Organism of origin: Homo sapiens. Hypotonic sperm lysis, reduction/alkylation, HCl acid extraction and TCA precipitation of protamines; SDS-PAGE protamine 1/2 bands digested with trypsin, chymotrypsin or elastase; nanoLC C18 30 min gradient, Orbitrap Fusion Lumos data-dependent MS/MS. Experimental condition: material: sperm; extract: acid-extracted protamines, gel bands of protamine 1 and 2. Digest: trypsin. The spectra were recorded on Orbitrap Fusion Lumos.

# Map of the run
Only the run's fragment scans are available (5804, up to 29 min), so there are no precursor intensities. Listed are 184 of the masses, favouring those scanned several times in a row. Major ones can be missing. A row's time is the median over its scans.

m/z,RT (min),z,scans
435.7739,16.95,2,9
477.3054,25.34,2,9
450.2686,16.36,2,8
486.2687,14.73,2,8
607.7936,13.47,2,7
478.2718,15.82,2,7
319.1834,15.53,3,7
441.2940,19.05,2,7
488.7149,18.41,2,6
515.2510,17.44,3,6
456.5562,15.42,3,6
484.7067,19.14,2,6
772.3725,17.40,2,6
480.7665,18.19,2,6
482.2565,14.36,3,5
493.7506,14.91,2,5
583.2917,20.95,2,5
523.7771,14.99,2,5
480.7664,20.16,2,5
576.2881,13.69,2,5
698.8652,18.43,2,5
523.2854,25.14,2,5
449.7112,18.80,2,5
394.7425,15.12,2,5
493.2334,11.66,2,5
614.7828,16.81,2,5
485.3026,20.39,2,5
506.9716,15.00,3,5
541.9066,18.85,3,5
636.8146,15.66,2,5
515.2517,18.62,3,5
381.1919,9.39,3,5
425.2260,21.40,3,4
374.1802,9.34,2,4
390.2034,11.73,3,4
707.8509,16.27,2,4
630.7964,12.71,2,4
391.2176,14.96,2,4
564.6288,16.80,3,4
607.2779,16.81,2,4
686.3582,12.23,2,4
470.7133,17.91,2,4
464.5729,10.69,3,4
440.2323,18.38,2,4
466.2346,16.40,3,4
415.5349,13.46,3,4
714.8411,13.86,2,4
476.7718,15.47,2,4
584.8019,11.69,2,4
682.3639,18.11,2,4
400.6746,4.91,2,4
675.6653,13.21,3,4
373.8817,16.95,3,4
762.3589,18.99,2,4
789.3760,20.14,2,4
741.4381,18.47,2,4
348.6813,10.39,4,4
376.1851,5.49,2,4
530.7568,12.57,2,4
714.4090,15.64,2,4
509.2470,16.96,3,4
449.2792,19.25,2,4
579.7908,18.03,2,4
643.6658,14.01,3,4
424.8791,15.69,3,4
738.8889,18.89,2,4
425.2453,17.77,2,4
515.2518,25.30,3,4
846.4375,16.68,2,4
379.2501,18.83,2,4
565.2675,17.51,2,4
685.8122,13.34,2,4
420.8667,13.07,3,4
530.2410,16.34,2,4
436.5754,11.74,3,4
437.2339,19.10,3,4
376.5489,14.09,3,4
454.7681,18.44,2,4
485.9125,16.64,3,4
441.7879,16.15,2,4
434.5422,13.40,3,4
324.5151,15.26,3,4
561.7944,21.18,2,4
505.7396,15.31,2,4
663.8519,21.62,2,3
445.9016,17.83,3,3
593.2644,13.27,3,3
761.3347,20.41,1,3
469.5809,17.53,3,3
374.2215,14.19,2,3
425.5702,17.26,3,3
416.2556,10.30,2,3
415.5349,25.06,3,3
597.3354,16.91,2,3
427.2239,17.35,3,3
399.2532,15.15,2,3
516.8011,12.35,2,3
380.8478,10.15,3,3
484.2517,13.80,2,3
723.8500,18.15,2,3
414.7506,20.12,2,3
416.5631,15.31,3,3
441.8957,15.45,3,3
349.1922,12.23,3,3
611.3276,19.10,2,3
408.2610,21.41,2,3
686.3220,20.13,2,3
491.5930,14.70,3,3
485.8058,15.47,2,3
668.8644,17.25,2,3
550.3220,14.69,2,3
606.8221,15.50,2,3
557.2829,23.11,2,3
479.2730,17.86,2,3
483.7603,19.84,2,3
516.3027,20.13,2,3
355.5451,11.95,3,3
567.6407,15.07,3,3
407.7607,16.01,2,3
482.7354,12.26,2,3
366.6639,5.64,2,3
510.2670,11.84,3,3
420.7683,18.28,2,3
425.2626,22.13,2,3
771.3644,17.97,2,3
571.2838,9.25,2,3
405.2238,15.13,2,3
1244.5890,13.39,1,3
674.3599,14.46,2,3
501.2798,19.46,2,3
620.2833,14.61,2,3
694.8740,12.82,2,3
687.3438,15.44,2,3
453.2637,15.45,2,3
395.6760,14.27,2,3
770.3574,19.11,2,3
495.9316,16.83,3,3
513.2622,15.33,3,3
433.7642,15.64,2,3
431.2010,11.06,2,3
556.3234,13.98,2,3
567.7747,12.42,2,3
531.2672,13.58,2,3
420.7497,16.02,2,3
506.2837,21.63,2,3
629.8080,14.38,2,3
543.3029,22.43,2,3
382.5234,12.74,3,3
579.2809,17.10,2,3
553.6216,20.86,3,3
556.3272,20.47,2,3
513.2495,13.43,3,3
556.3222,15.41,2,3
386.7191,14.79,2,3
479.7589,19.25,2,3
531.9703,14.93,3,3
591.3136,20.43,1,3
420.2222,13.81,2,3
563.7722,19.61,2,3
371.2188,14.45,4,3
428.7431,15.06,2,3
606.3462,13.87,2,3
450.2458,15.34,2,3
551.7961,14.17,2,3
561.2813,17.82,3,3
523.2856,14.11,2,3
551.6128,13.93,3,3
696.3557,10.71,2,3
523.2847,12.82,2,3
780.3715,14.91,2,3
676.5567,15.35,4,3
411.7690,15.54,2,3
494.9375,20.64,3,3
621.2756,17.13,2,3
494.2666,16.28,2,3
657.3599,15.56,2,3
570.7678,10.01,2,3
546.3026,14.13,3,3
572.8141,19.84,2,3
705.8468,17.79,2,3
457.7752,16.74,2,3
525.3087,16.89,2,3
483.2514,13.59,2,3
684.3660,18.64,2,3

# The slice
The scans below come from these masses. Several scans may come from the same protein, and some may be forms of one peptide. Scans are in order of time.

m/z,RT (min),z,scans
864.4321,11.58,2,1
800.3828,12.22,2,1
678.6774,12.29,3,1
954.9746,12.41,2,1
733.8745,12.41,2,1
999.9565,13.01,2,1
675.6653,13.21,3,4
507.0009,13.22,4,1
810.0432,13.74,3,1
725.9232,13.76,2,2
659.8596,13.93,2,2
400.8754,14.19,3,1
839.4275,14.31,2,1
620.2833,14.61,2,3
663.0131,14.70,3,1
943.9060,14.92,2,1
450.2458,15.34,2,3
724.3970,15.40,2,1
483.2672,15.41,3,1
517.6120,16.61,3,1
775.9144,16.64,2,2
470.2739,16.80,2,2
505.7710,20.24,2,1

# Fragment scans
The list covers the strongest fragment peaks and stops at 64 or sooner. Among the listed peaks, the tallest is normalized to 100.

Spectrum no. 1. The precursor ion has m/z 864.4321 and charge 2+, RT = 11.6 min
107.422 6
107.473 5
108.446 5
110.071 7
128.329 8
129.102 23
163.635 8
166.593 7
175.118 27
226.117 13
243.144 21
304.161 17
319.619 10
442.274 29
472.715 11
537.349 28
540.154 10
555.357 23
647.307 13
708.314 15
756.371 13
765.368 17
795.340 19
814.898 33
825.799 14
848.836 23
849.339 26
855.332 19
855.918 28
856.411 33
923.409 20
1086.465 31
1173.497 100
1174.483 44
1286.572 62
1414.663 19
Assigned peaks:
mz,ion
175.12,y1
304.16,y2
708.31,y6
795.34,y7
923.41,y8
1086.47,y9
1173.50,y10
1286.57,y11
1414.66,y12
442.27,b4
555.36,b5
537.35,b5-H2O
855.92,precursor-NH3^2
243.14,internal NK
Sequences that fit:
1) KANKISYQSSSTEER 0.98
Protein: Semenogelin-1 (SEMG1, P04279)

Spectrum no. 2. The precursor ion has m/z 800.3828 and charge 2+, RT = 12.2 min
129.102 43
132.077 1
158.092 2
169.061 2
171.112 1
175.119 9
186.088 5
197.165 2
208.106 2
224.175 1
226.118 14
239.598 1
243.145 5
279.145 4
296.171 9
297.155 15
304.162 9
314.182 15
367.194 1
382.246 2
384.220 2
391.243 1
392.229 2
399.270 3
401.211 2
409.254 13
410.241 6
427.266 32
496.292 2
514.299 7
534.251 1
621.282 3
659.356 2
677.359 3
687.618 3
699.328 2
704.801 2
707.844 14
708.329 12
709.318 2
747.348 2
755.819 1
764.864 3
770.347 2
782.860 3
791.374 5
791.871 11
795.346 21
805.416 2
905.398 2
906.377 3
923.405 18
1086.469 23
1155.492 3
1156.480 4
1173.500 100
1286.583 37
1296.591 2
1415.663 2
Relative to scan 1, this peptide measures about 128.10 Da lighter. Shared peaks include scan 1's y1, y2, y7, y8, y9, y10 and y11. Shifted by that mass: scan 1's b4 to 314.18 (b3 here), b5 to 427.27 (b4 here).
Assigned peaks:
mz,ion
175.12,y1
304.16,y2
534.25,y4
621.28,y5
795.35,y7
923.41,y8
1086.47,y9
1173.50,y10
1286.58,y11
707.84,y12^2
764.86,y13^2
186.09,b2
314.18,b3
427.27,b4
514.30,b5
677.36,b6
805.42,b7
905.40,y8-H2O
906.38,y8-NH3
1155.49,y10-H2O
1156.48,y10-NH3
699.33,y12-NH3^2
169.06,b2-NH3
296.17,b3-H2O
297.16,b3-NH3
409.25,b4-H2O
410.24,b4-NH3
496.29,b5-H2O
659.36,b6-H2O
158.09,a2
399.27,a4
791.37,precursor-H2O^2
791.87,precursor-NH3^2
243.15,internal NK
Sequences that fit:
1) ANKISYQSSSTEER 0.99
Protein: Semenogelin-1 (SEMG1, P04279)

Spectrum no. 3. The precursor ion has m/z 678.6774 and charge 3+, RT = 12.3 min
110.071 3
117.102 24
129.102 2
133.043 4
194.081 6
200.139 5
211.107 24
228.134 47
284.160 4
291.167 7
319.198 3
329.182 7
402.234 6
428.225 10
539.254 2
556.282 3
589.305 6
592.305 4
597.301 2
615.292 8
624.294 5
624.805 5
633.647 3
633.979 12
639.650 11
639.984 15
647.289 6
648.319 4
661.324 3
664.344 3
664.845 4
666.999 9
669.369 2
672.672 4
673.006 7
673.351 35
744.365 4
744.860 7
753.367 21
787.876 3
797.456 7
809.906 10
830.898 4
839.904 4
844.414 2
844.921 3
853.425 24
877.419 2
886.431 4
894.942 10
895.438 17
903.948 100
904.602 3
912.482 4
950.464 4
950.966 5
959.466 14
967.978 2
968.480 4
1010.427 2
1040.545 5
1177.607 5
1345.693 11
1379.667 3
Assigned peaks:
mz,ion
291.17,y3
428.23,y4
556.28,y5
669.37,y6
797.46,y7
912.48,y8
1040.55,y9
1177.61,y10
589.31,y10^2
1345.69,y12
673.35,y12^2
753.37,y13^2
809.91,y14^2
853.43,y15^2
903.95,y16^2
967.98,y17^2
228.13,b2
329.18,b3
129.10,y1-H2O
539.25,y5-NH3
664.34,y12-H2O^2
664.85,y12-NH3^2
744.37,y13-H2O^2
744.86,y13-NH3^2
844.41,y15-H2O^2
894.94,y16-H2O^2
895.44,y16-NH3^2
959.47,y17-NH3^2
211.11,b2-NH3
200.14,a2
672.67,precursor-H2O^3
673.01,precursor-NH3^3
110.07,immonium H
133.04,immonium C(cam)
844.92,y15-H2O^2 13C
968.48,y17^2 13C
Sequences that fit:
1) VQTSLC[Carbamidomethyl]PAHQDKLQHGSK 0.99
Protein: Semenogelin-1 (SEMG1, P04279)

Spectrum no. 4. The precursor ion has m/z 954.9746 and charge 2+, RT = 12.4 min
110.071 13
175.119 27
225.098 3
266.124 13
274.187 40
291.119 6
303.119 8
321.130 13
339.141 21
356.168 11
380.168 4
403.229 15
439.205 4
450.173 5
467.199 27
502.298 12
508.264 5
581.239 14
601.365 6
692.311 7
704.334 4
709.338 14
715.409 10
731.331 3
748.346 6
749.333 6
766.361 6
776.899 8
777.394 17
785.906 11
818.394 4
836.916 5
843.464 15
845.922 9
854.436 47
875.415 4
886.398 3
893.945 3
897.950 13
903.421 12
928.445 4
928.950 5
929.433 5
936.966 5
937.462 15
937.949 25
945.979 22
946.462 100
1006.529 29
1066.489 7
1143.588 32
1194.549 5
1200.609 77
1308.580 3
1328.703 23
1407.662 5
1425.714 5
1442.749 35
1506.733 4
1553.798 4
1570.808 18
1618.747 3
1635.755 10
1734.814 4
Assigned peaks:
mz,ion
175.12,y1
274.19,y2
403.23,y3
502.30,y4
601.37,y5
715.41,y6
843.46,y7
1006.53,y8
1143.59,y9
1200.61,y10
1328.70,y11
1442.75,y12
1570.81,y13
785.91,y13^2
854.44,y14^2
897.95,y15^2
339.14,b3
467.20,b4
581.24,b5
709.34,b6
766.36,b7
903.42,b8
1066.49,b9
1194.55,b10
1308.58,b11
1407.66,b12
704.33,b12^2
1506.73,b13
1635.76,b14
1734.81,b15
1425.71,y12-NH3
776.90,y13-H2O^2
777.39,y13-NH3^2
845.92,y14-NH3^2
321.13,b3-H2O
450.17,b4-NH3
692.31,b6-NH3
748.35,b7-H2O
749.33,b7-NH3
886.40,b8-NH3
1618.75,b14-NH3
439.21,a4
945.98,precursor-H2O^2
946.46,precursor-NH3^2
225.10,internal SH
266.12,internal HQ
380.17,internal HQN
508.26,internal HQNK
110.07,immonium H
Sequences that fit:
1) NSHQNKGHYQNVVEVR 0.99
Protein: Semenogelin-1 (SEMG1, P04279)

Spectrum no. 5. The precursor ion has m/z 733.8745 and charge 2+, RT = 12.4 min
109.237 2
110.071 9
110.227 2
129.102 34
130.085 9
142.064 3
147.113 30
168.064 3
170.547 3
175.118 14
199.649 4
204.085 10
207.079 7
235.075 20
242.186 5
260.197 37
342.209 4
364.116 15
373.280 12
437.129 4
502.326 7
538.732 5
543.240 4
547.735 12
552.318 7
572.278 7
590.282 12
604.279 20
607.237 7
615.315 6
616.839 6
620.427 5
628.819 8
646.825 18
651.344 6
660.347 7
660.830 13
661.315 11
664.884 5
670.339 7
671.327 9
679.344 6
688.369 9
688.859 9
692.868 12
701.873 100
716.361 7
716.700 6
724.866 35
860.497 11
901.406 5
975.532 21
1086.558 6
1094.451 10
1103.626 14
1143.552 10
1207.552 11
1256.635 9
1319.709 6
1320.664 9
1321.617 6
Assigned peaks:
mz,ion
147.11,y1
260.20,y2
373.28,y3
502.33,y4
975.53,y8
1103.63,y9
552.32,y9^2
616.84,y10^2
1319.71,y11
660.35,y11^2
235.08,b2
364.12,b3
607.24,b5
547.74,b9^2
1207.55,b10
604.28,b10^2
129.10,y1-H2O
130.09,y1-NH3
242.19,y2-H2O
651.34,y11-H2O^2
543.24,b5-CH4SO
538.73,b9-H2O^2
1143.55,b10-CH4SO
1256.64,b11-CH4SO
207.08,a2
701.87,precursor-CH4SO^2
724.87,precursor-H2O^2
Sequences that fit:
1) M[Oxidation]SEKDTKEEILK 0.99
Protein: Centrin-1 (CETN1, Q12798) (or a close relative)

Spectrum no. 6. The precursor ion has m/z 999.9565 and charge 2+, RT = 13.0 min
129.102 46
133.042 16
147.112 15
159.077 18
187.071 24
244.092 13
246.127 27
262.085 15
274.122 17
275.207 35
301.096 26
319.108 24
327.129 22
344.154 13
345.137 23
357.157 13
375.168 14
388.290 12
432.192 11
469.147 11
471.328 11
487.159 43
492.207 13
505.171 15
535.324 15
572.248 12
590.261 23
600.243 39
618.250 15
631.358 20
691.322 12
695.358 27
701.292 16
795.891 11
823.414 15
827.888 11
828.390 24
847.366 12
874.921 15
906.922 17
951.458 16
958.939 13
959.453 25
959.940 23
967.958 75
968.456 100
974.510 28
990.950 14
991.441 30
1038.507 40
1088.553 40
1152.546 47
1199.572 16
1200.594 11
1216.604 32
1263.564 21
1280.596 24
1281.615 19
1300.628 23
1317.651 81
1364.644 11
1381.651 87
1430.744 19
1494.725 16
Assigned peaks:
mz,ion
147.11,y1
275.21,y2
388.29,y3
535.32,y4
695.36,y5
823.41,y6
951.46,y7
1038.51,y8
1152.55,y9
1280.60,y10
1381.65,y11
691.32,y11^2
1494.73,y12
827.89,y13^2
906.92,y15^2
187.07,b2
244.09,b3
345.14,b4
505.17,b5
618.25,b6
847.37,b8
129.10,y1-H2O
471.33,y4-CH4SO
631.36,y5-CH4SO
974.51,y8-CH4SO
1088.55,y9-CH4SO
1216.60,y10-CH4SO
1263.56,y10-NH3
1317.65,y11-CH4SO
1364.64,y11-NH3
1430.74,y12-CH4SO
795.89,y13-CH4SO^2
874.92,y15-CH4SO^2
327.13,b4-H2O
487.16,b5-H2O
600.24,b6-H2O
701.29,b7-H2O
159.08,a2
590.26,a6
967.96,precursor-CH4SO^2
990.95,precursor-H2O^2
991.44,precursor-NH3^2
246.13,internal C[Carbamidomethyl]I-CO
262.09,internal TC[Carbamidomethyl]
274.12,internal C[Carbamidomethyl]I
301.10,internal GTC[Carbamidomethyl]-H2O
319.11,internal GTC[Carbamidomethyl]
344.15,internal TQN
357.16,internal TC[Carbamidomethyl]I-H2O
375.17,internal TC[Carbamidomethyl]I
432.19,internal GTC[Carbamidomethyl]I
133.04,immonium C(cam)
968.46,precursor-CH4SO^2 13C
Sequences that fit:
1) GEGTC[Carbamidomethyl]ITQNSQQC[Carbamidomethyl]M[Oxidation]LKK 0.99
Protein: Acrosomal protein SP-10 (ACRV1, P26436)

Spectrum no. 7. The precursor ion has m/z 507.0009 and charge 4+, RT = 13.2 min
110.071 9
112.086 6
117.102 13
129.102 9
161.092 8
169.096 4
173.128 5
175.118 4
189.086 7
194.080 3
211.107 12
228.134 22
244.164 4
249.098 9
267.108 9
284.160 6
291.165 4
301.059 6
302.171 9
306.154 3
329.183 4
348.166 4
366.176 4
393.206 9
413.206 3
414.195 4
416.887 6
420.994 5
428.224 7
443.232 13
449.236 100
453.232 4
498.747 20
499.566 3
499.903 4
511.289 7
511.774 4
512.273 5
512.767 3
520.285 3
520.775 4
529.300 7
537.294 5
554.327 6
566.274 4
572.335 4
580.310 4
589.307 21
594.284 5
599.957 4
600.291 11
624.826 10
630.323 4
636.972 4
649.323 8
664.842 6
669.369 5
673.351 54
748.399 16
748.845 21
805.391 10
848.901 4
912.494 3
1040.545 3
Compared with scan 3, the neutral mass is about 9.04 Da lighter. The peaks in common include that scan's b3, y3, y4, y6, y8, y9, y10^2 and y12^2. Moved by the same mass, divided by the ion's charge: that scan's y13^2 to 748.85, y14^2 to 805.39, y15^2 to 848.90.
Assigned peaks:
mz,ion
291.17,y3
428.22,y4
669.37,y6
912.49,y8
1040.55,y9
520.78,y9^2
589.31,y10^2
393.21,y10^3
624.83,y11^2
416.89,y11^3
673.35,y12^2
449.24,y12^3
748.85,y13^2
499.57,y13^3
805.39,y14^2
848.90,y15^2
566.27,y15^3
599.96,y16^3
228.13,b2
329.18,b3
529.30,b5
129.10,y1-H2O
511.77,y9-H2O^2
580.31,y10-H2O^2
664.84,y12-NH3^2
211.11,b2-NH3
511.29,b5-H2O
512.27,b5-NH3
161.09,internal TS-CO
169.10,internal PA
189.09,internal TS
284.16,internal TSL-H2O
302.17,internal TSL
306.15,internal PAH
110.07,immonium H
499.90,y13^3 13C
Sequences that fit:
1) VQTSLC[Trioxidation]PAHQDKLQHGSK 0.90
Protein: Semenogelin-1 (SEMG1, P04279)

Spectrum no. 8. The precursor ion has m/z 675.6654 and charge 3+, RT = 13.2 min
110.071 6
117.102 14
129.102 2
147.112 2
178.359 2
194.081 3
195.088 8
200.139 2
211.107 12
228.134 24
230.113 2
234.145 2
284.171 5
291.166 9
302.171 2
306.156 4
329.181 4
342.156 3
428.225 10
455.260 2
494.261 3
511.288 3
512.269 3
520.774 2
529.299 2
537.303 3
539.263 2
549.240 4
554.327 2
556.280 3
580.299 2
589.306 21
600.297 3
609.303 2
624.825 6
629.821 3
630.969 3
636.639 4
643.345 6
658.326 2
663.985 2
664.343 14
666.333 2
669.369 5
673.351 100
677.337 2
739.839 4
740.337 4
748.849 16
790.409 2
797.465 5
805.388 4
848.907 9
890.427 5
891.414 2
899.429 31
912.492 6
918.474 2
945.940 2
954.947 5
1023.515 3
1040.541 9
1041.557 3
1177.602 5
Same neutral mass as scan 7, in a different charge state and at about the same time. Recurring here: that scan's y9, y9^2, y10^2, y11^2, y12^2, y13^2, y14^2 and y15^2.
Assigned peaks:
mz,ion
147.11,y1
234.15,y2
291.17,y3
428.23,y4
556.28,y5
669.37,y6
797.47,y7
912.49,y8
1040.54,y9
520.77,y9^2
1177.60,y10
589.31,y10^2
624.83,y11^2
673.35,y12^2
748.85,y13^2
805.39,y14^2
848.91,y15^2
899.43,y16^2
228.13,b2
329.18,b3
529.30,b5
129.10,y1-H2O
539.26,y5-NH3
1023.52,y9-NH3
580.30,y10-H2O^2
664.34,y12-H2O^2
739.84,y13-H2O^2
740.34,y13-NH3^2
890.43,y16-H2O^2
954.95,y17-NH3^2
211.11,b2-NH3
511.29,b5-H2O
512.27,b5-NH3
200.14,a2
195.09,internal HG
230.11,internal QT
302.17,internal TSL
306.16,internal PAH
549.24,internal PAHQD
677.34,internal PAHQDK
110.07,immonium H
Sequences that fit:
1) VQTSLC[Trioxidation]PAHQDKLQHGSK 0.90
Protein: Semenogelin-1 (SEMG1, P04279)

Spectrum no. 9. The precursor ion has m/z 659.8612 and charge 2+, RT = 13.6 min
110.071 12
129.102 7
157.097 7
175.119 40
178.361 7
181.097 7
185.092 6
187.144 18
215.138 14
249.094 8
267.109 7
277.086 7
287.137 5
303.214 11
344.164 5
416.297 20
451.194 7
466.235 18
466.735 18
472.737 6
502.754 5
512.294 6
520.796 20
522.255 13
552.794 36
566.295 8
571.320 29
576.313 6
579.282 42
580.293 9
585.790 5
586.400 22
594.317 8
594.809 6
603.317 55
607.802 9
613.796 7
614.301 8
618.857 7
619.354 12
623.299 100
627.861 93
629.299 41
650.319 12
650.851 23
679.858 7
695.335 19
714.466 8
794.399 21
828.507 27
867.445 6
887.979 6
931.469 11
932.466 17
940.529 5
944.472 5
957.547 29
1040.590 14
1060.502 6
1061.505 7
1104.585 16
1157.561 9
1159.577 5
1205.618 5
Assigned peaks:
mz,ion
175.12,y1
303.21,y2
416.30,y3
586.40,y5
714.47,y6
828.51,y7
957.55,y8
1104.59,y9
552.79,y9^2
1205.62,y10
603.32,y10^2
215.14,b2
940.53,y8-NH3
1040.59,y9-CH4SO
520.80,y9-CH4SO^2
571.32,y10-CH4SO^2
594.32,y10-H2O^2
594.81,y10-NH3^2
344.16,b3-H2O
187.14,a2
627.86,precursor-CH4SO^2
650.85,precursor-H2O^2
Sequences that fit:
1) ITM[Oxidation]ENQGILKR 0.99
Protein: Sperm axonemal maintenance protein CFAP97D1 (CFAP97D1, B2RV13)

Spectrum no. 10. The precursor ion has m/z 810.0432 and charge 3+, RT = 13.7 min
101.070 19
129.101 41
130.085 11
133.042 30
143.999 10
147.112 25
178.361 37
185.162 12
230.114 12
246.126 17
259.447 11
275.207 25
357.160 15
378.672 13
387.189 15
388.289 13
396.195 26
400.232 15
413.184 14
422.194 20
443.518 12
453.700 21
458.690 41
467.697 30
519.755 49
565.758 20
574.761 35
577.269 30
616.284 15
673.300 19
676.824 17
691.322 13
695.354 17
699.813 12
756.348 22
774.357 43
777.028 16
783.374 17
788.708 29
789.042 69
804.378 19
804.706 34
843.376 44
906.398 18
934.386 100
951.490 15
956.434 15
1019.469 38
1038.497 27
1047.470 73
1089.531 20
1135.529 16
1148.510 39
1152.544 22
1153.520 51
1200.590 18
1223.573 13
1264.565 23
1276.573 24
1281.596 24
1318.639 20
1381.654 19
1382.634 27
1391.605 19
Compared with scan 6, the neutral mass is about 429.21 Da heavier. The peaks in common include scan 6's y1, y2, y3, y5, y8, y9, y11 and y11^2. Moved by the same mass: that scan's b2 to 616.28 (b5 here), b3 to 673.30 (b6 here), b4 to 774.36 (b7 here), b5 to 934.39 (b8 here), b6 to 1047.47 (b9 here).
Assigned peaks:
mz,ion
147.11,y1
275.21,y2
388.29,y3
695.35,y5
1038.50,y8
519.76,y8^2
1152.54,y9
1381.65,y11
691.32,y11^2
616.28,b5
673.30,b6
774.36,b7
934.39,b8
467.70,b8^2
1047.47,b9
1148.51,b10
574.76,b10^2
1276.57,b11
129.10,y1-H2O
130.09,y1-NH3
1135.53,y9-NH3
756.35,b7-H2O
378.67,b7-H2O^2
458.69,b8-H2O^2
565.76,b10-H2O^2
133.04,a1
246.13,a2
1019.47,a9
788.71,precursor-CH4SO^3
804.38,precursor-NH3^3
230.11,internal TQ
101.07,immonium Q
789.04,precursor-CH4SO^3 13C
804.71,precursor-NH3^3 13C
Sequences that fit:
1) C[Carbamidomethyl]LRGEGTC[Carbamidomethyl]ITQNSQQC[Carbamidomethyl]M[Oxidation]LKK 0.99
Protein: Acrosomal protein SP-10 (ACRV1, P26436)

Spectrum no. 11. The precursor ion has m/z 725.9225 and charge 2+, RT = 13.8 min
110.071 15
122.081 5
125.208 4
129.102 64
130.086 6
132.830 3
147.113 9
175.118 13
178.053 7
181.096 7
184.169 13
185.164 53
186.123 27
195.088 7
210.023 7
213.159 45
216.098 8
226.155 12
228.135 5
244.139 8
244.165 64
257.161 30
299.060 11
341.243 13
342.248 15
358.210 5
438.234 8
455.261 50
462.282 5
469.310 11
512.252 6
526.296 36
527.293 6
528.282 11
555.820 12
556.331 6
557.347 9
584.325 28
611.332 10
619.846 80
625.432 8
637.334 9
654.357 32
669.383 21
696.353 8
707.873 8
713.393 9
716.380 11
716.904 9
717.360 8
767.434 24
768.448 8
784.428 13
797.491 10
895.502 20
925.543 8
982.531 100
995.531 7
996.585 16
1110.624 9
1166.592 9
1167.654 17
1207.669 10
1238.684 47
Assigned peaks:
mz,ion
147.11,y1
244.17,y2
358.21,y3
455.26,y4
526.30,y5
654.36,y6
767.43,y7
895.50,y8
982.53,y9
1110.62,y10
555.82,y10^2
1167.65,y11
584.33,y11^2
1238.68,y12
619.85,y12^2
669.38,y13^2
213.16,b2
469.31,b5
797.49,b8
925.54,b9
996.59,b10
1207.67,b12
129.10,y1-H2O
130.09,y1-NH3
226.16,y2-H2O
438.23,y4-NH3
637.33,y6-NH3
611.33,y12-NH3^2
185.16,a2
716.90,precursor-H2O^2
186.12,internal GK
216.10,internal SQ
228.14,internal VAG
257.16,internal AGK
Sequences that fit:
1) LVAGKSQIQAPNPK 0.99
Protein: Semenogelin-1 (SEMG1, P04279)

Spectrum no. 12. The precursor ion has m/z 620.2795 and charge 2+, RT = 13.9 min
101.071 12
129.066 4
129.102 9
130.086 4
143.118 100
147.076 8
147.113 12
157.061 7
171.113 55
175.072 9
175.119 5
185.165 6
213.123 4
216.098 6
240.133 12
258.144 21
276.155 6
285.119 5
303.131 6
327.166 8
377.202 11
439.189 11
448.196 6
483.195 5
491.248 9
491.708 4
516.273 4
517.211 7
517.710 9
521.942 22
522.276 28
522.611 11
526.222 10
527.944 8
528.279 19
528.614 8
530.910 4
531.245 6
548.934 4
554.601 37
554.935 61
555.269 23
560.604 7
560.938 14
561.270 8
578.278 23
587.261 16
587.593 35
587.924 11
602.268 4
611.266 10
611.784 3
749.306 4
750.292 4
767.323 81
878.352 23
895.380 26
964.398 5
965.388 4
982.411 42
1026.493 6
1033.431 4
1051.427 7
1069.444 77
Assigned peaks:
mz,ion
147.11,y1
895.38,y9
448.20,y9^2
982.41,y10
491.71,y10^2
1069.44,y11
171.11,b2
258.14,b3
129.10,y1-H2O
130.09,y1-NH3
303.13,y6-NH3^2
878.35,y9-NH3
439.19,y9-H2O^2
964.40,y10-H2O
965.39,y10-NH3
483.20,y10-NH3^2
1051.43,y11-H2O
526.22,y11-H2O^2
240.13,b3-H2O
327.17,b4-H2O
143.12,a2
147.08,internal SS-CO
157.06,internal SS-H2O
175.07,internal SS
Sequences that fit:
1) GISSDGTAN[Deamidated]MTGK 0.55
Protein: Protein FAM200A (FAM200A, Q8TCP9), if the peptide is right

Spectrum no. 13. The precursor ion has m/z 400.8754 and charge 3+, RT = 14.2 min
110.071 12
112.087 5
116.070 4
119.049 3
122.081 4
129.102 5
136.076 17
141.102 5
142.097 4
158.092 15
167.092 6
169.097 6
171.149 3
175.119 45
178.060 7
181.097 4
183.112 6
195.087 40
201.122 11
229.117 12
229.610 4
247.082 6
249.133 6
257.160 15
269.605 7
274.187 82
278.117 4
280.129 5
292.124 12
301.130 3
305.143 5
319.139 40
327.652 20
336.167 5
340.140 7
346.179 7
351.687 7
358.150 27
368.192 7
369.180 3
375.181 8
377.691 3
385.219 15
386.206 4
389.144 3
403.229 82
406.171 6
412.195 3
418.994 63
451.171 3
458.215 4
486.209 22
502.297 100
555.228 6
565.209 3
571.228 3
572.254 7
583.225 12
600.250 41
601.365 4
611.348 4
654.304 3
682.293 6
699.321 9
Relative to scan 4, this peptide measures about 708.33 Da lighter. Recurring here: scan 4's y1, y2, y3, y4 and y5. Moved by the same mass: scan 4's b8 to 195.09 (b2 here), b9 to 358.15 (b3 here), b10 to 486.21 (b4 here), b11 to 600.25 (b5 here), b12 to 699.32 (b6 here).
Assigned peaks:
mz,ion
175.12,y1
274.19,y2
403.23,y3
502.30,y4
601.37,y5
195.09,b2
358.15,b3
486.21,b4
600.25,b5
699.32,b6
158.09,y1-NH3
257.16,y2-NH3
385.22,y3-H2O
386.21,y3-NH3
340.14,b3-H2O
583.23,b5-NH3
682.29,b6-NH3
167.09,a2
458.22,a4
572.25,a5
201.12,internal VE-CO
229.12,internal VE
301.13,internal HY
406.17,internal YQN
110.07,immonium H
112.09,immonium R-NH3
136.08,immonium Y
Sequences that fit:
1) GHYQNVVEVR 0.99
Protein: Semenogelin-1 (SEMG1, P04279)

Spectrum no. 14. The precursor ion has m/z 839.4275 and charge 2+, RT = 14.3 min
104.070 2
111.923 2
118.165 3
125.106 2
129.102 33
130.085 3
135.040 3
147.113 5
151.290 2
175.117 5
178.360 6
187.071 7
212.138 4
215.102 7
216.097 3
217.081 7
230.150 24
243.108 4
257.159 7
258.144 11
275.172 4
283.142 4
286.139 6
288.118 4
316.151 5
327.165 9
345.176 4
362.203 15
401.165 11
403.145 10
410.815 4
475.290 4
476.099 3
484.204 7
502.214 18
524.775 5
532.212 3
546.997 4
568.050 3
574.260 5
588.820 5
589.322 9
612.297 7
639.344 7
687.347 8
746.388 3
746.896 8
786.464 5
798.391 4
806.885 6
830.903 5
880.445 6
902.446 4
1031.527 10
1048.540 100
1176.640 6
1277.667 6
Assigned peaks:
mz,ion
147.11,y1
275.17,y2
362.20,y3
475.29,y4
589.32,y5
880.45,y7
1048.54,y9
524.78,y9^2
1176.64,y10
588.82,y10^2
1277.67,y11
639.34,y11^2
746.39,y13^2
187.07,b2
286.14,b3
401.17,b4
502.21,b5
798.39,b8
129.10,y1-H2O
130.09,y1-NH3
257.16,y2-H2O
345.18,y3-NH3
1031.53,y9-NH3
484.20,b5-H2O
612.30,b6-H2O
258.14,a3
830.90,precursor-NH3^2
212.14,internal TK-H2O
215.10,internal DV
216.10,internal SQ
217.08,internal DT
230.15,internal TK
243.11,internal QN
316.15,internal VDT
574.26,internal PAYQN
687.35,internal PAYQNL
Sequences that fit:
1) ADVDTKPAYQNLSQK 0.99
Protein: Biorientation of chromosomes in cell division protein 1-like 2 (BOD1L2, Q8IYS8)

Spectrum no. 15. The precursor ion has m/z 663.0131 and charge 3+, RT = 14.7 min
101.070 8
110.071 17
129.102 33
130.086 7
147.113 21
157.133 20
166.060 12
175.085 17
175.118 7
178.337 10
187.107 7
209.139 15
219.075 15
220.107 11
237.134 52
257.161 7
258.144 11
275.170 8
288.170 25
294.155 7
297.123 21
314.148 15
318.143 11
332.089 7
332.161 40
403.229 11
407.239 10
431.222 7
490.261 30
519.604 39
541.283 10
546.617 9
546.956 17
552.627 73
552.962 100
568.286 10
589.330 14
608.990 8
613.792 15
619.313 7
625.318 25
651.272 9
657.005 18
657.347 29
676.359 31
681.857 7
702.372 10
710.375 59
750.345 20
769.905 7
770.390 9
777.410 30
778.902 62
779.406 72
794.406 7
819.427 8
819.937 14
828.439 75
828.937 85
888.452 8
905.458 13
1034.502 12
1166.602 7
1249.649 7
Assigned peaks:
mz,ion
147.11,y1
275.17,y2
403.23,y4
490.26,y5
589.33,y6
676.36,y7
777.41,y8
905.46,y9
1034.50,y10
1249.65,y12
681.86,y13^2
710.38,y14^2
778.90,y15^2
519.60,y15^3
828.44,y16^2
552.63,y16^3
332.16,b2
431.22,b3
568.29,b4
625.32,b5
129.10,y1-H2O
130.09,y1-NH3
257.16,y2-H2O
258.14,y2-NH3
888.45,y9-NH3
769.91,y15-H2O^2
770.39,y15-NH3^2
819.43,y16-H2O^2
819.94,y16-NH3^2
314.15,b2-H2O
657.01,precursor-H2O^3
187.11,internal SV
209.14,internal VH-CO
237.13,internal VH
294.16,internal VHG
318.14,internal W[Dioxidation]V
407.24,internal VHGL
101.07,immonium Q
110.07,immonium H
552.96,y16^3 13C
779.41,y15^2 13C
828.94,y16^2 13C
Sequences that fit:
1) LW[Dioxidation]VHGLSKEQTSVSGAQK 0.90
Protein: Semenogelin-1 (SEMG1, P04279)

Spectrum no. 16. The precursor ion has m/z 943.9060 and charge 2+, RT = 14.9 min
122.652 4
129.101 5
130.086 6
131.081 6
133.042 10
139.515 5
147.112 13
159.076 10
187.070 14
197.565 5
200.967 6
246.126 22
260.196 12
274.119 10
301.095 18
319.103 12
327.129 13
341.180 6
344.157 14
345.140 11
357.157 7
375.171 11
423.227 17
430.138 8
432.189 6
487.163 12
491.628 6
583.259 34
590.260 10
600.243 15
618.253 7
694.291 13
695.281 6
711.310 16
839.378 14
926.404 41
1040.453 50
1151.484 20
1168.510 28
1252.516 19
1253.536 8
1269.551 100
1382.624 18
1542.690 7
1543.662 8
Compared with scan 6, this peptide measures about 112.10 Da lighter. The peaks in common include scan 6's b2, b4, b6 and y1. Shifted by that mass: that scan's y4 to 423.23 (y3 here), y5 to 583.26 (y4 here), y6 to 711.31 (y5 here), y8 to 926.40 (y7 here), y9 to 1040.45 (y8 here).
Assigned peaks:
mz,ion
147.11,y1
260.20,y2
423.23,y3
583.26,y4
711.31,y5
839.38,y6
926.40,y7
1040.45,y8
1168.51,y9
1269.55,y10
1382.62,y11
1542.69,y12
187.07,b2
345.14,b4
618.25,b6
129.10,y1-H2O
130.09,y1-NH3
694.29,y5-NH3
1151.48,y9-NH3
1252.52,y10-NH3
327.13,b4-H2O
487.16,b5-H2O
600.24,b6-H2O
159.08,a2
590.26,a6
246.13,internal C[Carbamidomethyl]I-CO
274.12,internal C[Carbamidomethyl]I
301.10,internal GTC[Carbamidomethyl]-H2O
319.10,internal GTC[Carbamidomethyl]
344.16,internal TQN
357.16,internal TC[Carbamidomethyl]I-H2O
375.17,internal TC[Carbamidomethyl]I
432.19,internal GTC[Carbamidomethyl]I
133.04,immonium C(cam)
Sequences that fit:
1) GEGTC[Carbamidomethyl]ITQNSQQC[Carbamidomethyl]M[Dioxidation]LK 0.90
Protein: Acrosomal protein SP-10 (ACRV1, P26436)

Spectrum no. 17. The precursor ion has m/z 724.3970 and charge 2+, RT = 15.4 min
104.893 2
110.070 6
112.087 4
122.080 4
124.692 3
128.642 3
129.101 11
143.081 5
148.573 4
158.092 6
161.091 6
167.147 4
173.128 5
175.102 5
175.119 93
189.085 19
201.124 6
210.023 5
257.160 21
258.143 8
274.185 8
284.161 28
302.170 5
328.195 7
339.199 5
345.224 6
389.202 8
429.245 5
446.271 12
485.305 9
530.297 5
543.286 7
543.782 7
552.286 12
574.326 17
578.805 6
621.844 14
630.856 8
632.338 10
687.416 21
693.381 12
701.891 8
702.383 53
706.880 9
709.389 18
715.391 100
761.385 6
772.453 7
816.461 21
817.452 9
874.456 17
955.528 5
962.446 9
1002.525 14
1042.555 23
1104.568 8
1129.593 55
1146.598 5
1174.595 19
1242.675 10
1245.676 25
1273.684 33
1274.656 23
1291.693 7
Assigned peaks:
mz,ion
175.12,y1
274.19,y2
345.22,y3
446.27,y4
574.33,y5
687.42,y6
816.46,y7
530.30,y9^2
189.09,b2
302.17,b3
389.20,b4
632.34,b6
761.39,b7
874.46,b8
1002.53,b9
552.29,b10^2
1174.60,b11
1273.68,b12
158.09,y1-NH3
257.16,y2-NH3
328.20,y3-NH3
429.25,y4-NH3
955.53,y8-NH3
1042.56,y9-NH3
1129.59,y10-NH3
1242.68,y11-NH3
621.84,y11-NH3^2
284.16,b3-H2O
543.29,b10-H2O^2
543.78,b10-NH3^2
578.81,b11-H2O^2
161.09,a2
1245.68,a12
715.39,precursor-H2O^2
173.13,internal IS-CO
201.12,internal IS
112.09,immonium R-NH3
Sequences that fit:
1) STISSREIQTAVR 0.99
Protein: Histone H2B type 1-A (H2BC1, Q96A08)

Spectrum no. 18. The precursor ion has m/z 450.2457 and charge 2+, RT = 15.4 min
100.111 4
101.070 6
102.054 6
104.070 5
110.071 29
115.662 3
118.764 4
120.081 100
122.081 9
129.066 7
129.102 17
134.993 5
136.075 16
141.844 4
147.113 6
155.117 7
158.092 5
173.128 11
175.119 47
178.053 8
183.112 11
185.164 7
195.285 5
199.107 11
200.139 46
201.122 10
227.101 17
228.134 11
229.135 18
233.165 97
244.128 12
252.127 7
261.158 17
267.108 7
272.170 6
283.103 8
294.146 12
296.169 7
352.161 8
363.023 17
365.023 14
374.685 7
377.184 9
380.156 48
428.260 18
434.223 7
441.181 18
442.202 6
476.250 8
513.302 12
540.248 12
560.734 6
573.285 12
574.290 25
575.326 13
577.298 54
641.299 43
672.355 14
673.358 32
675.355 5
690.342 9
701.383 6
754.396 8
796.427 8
Assigned peaks: no assignments
Sequences that fit: unidentified

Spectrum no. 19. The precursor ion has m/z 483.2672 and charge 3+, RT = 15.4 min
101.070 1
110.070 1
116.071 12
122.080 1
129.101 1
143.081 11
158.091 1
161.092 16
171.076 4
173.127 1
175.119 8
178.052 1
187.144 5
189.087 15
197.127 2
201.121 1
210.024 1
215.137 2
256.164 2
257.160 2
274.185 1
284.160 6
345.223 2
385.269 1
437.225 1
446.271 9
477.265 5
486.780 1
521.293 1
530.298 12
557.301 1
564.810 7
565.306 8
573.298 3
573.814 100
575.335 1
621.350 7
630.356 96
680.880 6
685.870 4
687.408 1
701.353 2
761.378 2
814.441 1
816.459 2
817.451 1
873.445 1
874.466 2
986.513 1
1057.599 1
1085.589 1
Same neutral mass as scan 17, in a different charge state and at about the same time. The peaks in common include that scan's b8, y1, y2, y3, y4, y6, y7 and y9^2.
Assigned peaks:
mz,ion
175.12,y1
274.19,y2
345.22,y3
446.27,y4
687.41,y6
816.46,y7
486.78,y8^2
530.30,y9^2
573.81,y10^2
630.36,y11^2
680.88,y12^2
189.09,b2
761.38,b7
874.47,b8
158.09,y1-NH3
257.16,y2-NH3
557.30,y5-NH3
521.29,y9-H2O^2
564.81,y10-H2O^2
565.31,y10-NH3^2
621.35,y11-H2O^2
171.08,b2-H2O
284.16,b3-H2O
161.09,a2
477.27,precursor-H2O^3
173.13,internal IS-CO
187.14,internal TI-CO
197.13,internal TI-H2O
201.12,internal IS
215.14,internal TI
101.07,immonium Q
Sequences that fit:
1) STISSREIQTAVR 0.99
Protein: Histone H2B type 1-A (H2BC1, Q96A08)

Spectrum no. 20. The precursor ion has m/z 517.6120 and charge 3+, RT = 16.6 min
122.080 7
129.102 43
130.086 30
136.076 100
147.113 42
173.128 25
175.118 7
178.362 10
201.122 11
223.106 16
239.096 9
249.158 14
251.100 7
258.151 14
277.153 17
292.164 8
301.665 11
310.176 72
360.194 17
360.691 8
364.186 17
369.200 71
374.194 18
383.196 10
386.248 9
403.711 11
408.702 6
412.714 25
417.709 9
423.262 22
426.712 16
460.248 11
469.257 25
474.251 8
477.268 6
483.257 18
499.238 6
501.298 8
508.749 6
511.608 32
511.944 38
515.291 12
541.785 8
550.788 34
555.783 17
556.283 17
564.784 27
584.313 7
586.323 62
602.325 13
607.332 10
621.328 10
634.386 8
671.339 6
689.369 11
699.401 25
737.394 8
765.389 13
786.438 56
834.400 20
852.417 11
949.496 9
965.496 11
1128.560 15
Assigned peaks:
mz,ion
147.11,y1
310.18,y2
423.26,y3
586.32,y4
699.40,y5
786.44,y6
949.50,y7
258.15,b2
386.25,b3
515.29,b4
602.33,b5
301.67,b5^2
765.39,b6
383.20,b6^2
852.42,b7
426.71,b7^2
965.50,b8
483.26,b8^2
1128.56,b9
564.78,b9^2
621.33,b10^2
129.10,y1-H2O
130.09,y1-NH3
292.16,y2-H2O
584.31,b5-H2O
374.19,b6-H2O^2
834.40,b7-H2O
417.71,b7-H2O^2
474.25,b8-H2O^2
555.78,b9-H2O^2
556.28,b9-NH3^2
737.39,a6
511.61,precursor-H2O^3
511.94,precursor-NH3^3
173.13,internal SI-CO
201.12,internal SI
223.11,internal SY-CO
249.16,internal IY-CO
251.10,internal SY
277.15,internal IY
364.19,internal YSI
477.27,internal SIYI
136.08,immonium Y
Sequences that fit:
1) TRKESYSIYIYK 0.99
Protein: Histone H2B type 1-A (H2BC1, Q96A08)

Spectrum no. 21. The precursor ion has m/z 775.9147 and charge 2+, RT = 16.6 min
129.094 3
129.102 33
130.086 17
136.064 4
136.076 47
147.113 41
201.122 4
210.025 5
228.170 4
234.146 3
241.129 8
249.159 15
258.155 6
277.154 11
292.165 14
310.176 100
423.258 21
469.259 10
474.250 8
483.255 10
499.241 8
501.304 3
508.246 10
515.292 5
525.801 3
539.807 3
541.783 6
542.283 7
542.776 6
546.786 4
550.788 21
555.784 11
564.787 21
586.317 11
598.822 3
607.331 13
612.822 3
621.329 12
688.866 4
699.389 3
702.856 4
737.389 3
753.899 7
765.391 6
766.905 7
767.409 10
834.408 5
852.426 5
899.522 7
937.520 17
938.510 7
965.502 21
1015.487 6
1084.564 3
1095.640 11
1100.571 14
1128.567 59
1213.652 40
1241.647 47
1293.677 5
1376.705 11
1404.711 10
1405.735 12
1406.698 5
The same neutral mass as scan 20, at another charge and at about the same time. Shared peaks include that scan's b8^2, b9, b9^2, b10^2, y1, y2, y3 and y4.
Assigned peaks:
mz,ion
147.11,y1
310.18,y2
423.26,y3
586.32,y4
1293.68,y10
258.16,b2
515.29,b4
765.39,b6
852.43,b7
965.50,b8
483.26,b8^2
1128.57,b9
564.79,b9^2
1241.65,b10
621.33,b10^2
1404.71,b11
702.86,b11^2
129.10,y1-H2O
130.09,y1-NH3
292.17,y2-H2O
241.13,b2-NH3
834.41,b7-H2O
474.25,b8-H2O^2
555.78,b9-H2O^2
737.39,a6
1100.57,a9
1213.65,a10
766.91,precursor-H2O^2
201.12,internal SI
249.16,internal IY-CO
277.15,internal IY
136.08,immonium Y
767.41,precursor-H2O^2 13C
Sequences that fit:
1) TRKESYSIYIYK 0.99
Protein: Histone H2B type 1-A (H2BC1, Q96A08)

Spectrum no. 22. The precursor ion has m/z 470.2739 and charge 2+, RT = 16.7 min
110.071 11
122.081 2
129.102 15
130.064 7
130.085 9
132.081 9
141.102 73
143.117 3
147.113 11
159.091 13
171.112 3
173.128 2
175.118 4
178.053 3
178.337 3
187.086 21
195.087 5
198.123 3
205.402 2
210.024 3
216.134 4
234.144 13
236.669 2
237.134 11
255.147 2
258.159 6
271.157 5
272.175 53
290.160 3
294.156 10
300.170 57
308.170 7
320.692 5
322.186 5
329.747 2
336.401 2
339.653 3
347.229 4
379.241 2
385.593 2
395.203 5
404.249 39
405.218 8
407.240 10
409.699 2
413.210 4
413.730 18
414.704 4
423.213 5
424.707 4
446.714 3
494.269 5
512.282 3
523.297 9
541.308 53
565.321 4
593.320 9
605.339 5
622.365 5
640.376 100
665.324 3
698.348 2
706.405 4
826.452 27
Assigned peaks:
mz,ion
147.11,y1
234.14,y2
347.23,y3
404.25,y4
541.31,y5
271.16,y5^2
640.38,y6
320.69,y6^2
826.45,y7
413.73,y7^2
300.17,b2
593.32,b5
706.41,b6
129.10,y1-H2O
130.09,y1-NH3
216.13,y2-H2O
523.30,y5-H2O
622.37,y6-H2O
405.22,y7-NH3^2
272.18,a2
565.32,a5
143.12,internal GL-CO
171.11,internal GL
195.09,internal HG
237.13,internal VH
294.16,internal VHG
308.17,internal HGL
395.20,internal HGLS
407.24,internal VHGL
423.21,internal WVH
110.07,immonium H
159.09,immonium W
Sequences that fit:
1) LWVHGLSK 0.99
Protein: Semenogelin-1 (SEMG1, P04279) (or a close relative)

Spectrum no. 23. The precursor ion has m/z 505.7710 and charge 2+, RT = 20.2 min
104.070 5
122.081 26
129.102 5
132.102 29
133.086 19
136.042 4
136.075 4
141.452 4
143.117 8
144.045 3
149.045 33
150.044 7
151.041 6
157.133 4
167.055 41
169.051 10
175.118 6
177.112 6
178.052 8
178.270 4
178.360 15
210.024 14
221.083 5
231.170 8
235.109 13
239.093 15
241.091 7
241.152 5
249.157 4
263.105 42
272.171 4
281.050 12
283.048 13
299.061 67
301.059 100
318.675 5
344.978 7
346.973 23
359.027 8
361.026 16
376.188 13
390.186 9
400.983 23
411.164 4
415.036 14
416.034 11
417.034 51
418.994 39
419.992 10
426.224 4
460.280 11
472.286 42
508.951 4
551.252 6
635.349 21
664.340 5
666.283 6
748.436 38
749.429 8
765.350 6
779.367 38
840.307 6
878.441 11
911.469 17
Assigned peaks:
mz,ion
132.10,y1
472.29,y4
635.35,y5
748.44,y6
911.47,y7
263.11,b2
376.19,b3
235.11,a2
136.08,immonium Y
Sequences that fit:
1) VM[Dioxidation]LYPSRI 0.90
Protein: Large ribosomal subunit protein eL33 (RPL35A, P18077)

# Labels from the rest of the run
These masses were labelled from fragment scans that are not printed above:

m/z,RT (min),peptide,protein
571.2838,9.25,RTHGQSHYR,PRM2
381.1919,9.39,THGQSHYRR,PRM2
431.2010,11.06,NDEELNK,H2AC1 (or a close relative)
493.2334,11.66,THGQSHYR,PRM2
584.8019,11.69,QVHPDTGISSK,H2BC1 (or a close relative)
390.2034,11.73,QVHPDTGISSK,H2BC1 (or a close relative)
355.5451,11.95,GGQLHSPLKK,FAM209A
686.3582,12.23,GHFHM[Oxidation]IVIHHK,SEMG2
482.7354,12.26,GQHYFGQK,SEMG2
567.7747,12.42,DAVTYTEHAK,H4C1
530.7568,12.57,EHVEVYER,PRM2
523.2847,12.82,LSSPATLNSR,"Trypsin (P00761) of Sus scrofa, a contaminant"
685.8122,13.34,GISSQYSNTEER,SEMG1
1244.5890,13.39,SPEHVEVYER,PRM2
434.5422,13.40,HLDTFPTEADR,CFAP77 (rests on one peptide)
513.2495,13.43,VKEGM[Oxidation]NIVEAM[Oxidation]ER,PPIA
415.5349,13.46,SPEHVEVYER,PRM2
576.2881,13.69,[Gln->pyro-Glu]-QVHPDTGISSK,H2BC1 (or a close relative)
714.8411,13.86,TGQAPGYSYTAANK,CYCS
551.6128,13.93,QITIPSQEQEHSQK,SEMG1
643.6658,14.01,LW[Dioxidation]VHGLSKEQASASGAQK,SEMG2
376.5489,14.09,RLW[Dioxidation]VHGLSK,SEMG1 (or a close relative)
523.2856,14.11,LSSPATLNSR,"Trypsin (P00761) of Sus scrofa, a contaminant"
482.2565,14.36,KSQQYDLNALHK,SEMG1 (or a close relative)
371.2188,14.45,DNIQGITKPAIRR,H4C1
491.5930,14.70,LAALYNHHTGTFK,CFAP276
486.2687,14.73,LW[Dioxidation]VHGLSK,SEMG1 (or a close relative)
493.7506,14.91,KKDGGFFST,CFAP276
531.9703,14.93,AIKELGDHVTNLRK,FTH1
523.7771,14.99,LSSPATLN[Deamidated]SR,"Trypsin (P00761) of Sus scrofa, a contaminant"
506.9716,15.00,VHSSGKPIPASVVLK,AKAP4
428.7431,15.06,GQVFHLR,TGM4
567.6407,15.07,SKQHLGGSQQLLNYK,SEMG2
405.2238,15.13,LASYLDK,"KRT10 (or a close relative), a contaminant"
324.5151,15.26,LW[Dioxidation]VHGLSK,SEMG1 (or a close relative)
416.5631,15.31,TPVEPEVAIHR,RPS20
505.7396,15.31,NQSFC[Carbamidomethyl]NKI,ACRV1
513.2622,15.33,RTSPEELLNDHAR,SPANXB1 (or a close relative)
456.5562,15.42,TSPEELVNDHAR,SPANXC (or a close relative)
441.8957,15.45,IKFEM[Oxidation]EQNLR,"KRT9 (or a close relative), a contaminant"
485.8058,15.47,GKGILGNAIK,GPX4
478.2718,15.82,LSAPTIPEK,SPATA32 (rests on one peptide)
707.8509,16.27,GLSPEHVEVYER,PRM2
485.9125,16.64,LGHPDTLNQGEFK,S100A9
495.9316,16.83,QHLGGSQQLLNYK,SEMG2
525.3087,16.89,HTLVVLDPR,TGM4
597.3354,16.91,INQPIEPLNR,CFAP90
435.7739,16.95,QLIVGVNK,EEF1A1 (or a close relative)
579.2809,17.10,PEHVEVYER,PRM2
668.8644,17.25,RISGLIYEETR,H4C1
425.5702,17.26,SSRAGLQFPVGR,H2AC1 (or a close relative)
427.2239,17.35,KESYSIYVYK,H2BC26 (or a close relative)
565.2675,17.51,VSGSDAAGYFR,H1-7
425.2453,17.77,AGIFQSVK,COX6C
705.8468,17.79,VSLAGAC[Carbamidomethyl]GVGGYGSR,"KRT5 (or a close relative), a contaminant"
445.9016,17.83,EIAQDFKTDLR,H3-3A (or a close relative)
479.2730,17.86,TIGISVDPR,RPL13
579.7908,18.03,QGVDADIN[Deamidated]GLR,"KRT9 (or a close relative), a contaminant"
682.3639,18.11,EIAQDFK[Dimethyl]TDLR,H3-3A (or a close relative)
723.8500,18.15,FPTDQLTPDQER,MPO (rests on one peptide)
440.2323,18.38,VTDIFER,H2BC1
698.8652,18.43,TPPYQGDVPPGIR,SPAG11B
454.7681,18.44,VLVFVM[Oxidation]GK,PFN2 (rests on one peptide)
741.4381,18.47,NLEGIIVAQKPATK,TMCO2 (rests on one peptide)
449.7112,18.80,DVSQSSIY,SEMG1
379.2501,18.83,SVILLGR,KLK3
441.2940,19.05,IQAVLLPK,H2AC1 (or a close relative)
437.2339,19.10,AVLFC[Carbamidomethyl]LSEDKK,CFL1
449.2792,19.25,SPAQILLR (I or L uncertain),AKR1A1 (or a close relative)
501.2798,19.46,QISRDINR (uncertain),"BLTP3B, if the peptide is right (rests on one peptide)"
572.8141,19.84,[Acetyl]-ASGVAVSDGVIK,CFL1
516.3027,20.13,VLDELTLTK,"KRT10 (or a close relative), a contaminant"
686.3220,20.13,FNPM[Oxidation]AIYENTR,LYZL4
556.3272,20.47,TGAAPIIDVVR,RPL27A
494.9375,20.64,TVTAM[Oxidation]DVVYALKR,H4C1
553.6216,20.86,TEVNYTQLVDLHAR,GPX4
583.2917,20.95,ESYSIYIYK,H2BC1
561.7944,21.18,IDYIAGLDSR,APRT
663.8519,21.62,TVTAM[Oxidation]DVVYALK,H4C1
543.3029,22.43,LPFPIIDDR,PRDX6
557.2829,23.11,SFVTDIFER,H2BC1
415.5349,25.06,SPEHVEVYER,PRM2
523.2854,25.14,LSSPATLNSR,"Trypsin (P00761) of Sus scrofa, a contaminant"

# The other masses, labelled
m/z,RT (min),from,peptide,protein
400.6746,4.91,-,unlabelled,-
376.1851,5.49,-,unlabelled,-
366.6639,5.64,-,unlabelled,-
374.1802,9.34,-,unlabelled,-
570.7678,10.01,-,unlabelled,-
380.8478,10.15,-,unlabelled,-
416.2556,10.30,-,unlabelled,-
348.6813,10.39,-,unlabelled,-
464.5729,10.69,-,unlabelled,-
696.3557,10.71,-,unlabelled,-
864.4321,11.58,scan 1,KANKISYQSSSTEER,SEMG1
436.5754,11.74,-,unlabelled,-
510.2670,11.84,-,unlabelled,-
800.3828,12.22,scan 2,ANKISYQSSSTEER,SEMG1
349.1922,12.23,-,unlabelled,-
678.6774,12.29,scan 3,VQTSLC[Carbamidomethyl]PAHQDKLQHGSK,SEMG1
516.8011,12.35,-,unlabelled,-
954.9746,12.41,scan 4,NSHQNKGHYQNVVEVR,SEMG1
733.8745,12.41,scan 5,M[Oxidation]SEKDTKEEILK,CETN1 (or a close relative)
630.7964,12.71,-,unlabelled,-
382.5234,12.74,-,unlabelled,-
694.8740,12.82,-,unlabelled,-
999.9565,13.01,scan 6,GEGTC[Carbamidomethyl]ITQNSQQC[Carbamidomethyl]M[Oxidation]LKK,ACRV1
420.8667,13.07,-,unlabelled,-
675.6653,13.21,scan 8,VQTSLC[Trioxidation]PAHQDKLQHGSK,SEMG1
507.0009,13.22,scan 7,VQTSLC[Trioxidation]PAHQDKLQHGSK,SEMG1
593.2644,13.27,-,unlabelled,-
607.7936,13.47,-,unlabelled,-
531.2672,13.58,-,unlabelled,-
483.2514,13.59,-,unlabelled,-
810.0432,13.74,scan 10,C[Carbamidomethyl]LRGEGTC[Carbamidomethyl]ITQNSQQC[Carbamidomethyl]M[Oxidation]LKK,ACRV1
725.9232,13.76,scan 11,LVAGKSQIQAPNPK,SEMG1
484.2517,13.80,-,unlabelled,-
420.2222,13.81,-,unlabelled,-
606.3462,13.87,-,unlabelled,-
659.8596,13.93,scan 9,ITM[Oxidation]ENQGILKR,CFAP97D1
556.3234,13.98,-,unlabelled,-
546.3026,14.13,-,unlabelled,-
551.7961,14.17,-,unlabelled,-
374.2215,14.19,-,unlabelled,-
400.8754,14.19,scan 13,GHYQNVVEVR,SEMG1
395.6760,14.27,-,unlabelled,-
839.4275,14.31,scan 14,ADVDTKPAYQNLSQK,BOD1L2
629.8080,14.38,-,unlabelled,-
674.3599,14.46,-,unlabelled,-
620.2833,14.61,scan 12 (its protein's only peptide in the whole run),GISSDGTAN[Deamidated]MTGK (uncertain),"FAM200A, if the peptide is right (rests on one peptide)"
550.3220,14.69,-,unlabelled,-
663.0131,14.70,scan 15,LW[Dioxidation]VHGLSKEQTSVSGAQK,SEMG1
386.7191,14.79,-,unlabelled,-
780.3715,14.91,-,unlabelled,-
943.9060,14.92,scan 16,GEGTC[Carbamidomethyl]ITQNSQQC[Carbamidomethyl]M[Dioxidation]LK,ACRV1
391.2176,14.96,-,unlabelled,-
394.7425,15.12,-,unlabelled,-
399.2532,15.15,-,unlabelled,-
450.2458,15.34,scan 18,unlabelled,-
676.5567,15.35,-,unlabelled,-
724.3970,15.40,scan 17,STISSREIQTAVR,H2BC1
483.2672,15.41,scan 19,STISSREIQTAVR,H2BC1
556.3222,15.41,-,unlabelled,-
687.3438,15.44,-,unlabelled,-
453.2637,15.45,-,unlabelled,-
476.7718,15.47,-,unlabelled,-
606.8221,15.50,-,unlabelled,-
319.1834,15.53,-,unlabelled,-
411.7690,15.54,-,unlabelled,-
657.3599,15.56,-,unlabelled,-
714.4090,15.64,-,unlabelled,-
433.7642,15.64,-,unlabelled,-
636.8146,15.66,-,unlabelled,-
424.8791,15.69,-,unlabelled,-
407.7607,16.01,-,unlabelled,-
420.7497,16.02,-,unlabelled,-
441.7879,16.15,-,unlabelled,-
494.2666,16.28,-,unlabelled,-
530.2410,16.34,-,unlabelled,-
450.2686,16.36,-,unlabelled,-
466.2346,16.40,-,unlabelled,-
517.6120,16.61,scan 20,TRKESYSIYIYK,H2BC1
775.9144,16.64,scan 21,TRKESYSIYIYK,H2BC1
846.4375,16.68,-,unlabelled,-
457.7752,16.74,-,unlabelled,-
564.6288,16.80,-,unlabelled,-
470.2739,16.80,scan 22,LWVHGLSK,SEMG1 (or a close relative)
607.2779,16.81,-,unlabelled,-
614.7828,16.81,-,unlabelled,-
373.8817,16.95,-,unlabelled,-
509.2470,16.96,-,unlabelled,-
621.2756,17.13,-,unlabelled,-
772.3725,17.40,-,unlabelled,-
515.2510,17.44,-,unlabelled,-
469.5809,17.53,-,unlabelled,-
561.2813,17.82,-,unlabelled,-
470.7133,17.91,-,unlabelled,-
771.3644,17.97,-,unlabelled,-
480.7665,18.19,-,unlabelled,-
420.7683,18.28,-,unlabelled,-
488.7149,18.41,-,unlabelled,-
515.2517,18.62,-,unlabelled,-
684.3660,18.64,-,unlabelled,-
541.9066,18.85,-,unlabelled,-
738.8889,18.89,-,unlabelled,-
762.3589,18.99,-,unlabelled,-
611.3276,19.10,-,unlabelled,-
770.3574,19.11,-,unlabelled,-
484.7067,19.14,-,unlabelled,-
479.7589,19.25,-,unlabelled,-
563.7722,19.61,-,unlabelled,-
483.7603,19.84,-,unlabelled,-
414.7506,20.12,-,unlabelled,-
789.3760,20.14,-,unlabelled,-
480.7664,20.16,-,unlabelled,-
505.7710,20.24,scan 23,VM[Dioxidation]LYPSRI,RPL35A
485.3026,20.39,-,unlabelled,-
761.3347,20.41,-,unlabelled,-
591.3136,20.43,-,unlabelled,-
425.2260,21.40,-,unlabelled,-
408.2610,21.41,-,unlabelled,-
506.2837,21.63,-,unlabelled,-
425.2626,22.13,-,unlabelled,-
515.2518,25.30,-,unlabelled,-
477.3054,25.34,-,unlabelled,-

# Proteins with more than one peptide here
- Scans 1, 2, 3, 4, 7, 8, 11, 13, 15 and 22: 8 peptides of Semenogelin-1 (SEMG1, P04279). These scans cover residues 166-183, 212-227, 234-251, 282-296 and 381-394 of its 462 residues. 1 of the peptides could also come from a close relative.
- Scans 6, 10 and 16: 3 peptides of Acrosomal protein SP-10 (ACRV1, P26436). These scans cover residues 202-221 of its 265 residues.
- Scans 17, 19, 20 and 21: 2 peptides of Histone H2B type 1-A (H2BC1, Q96A08). These scans cover residues 34-45 and 89-101 of its 127 residues.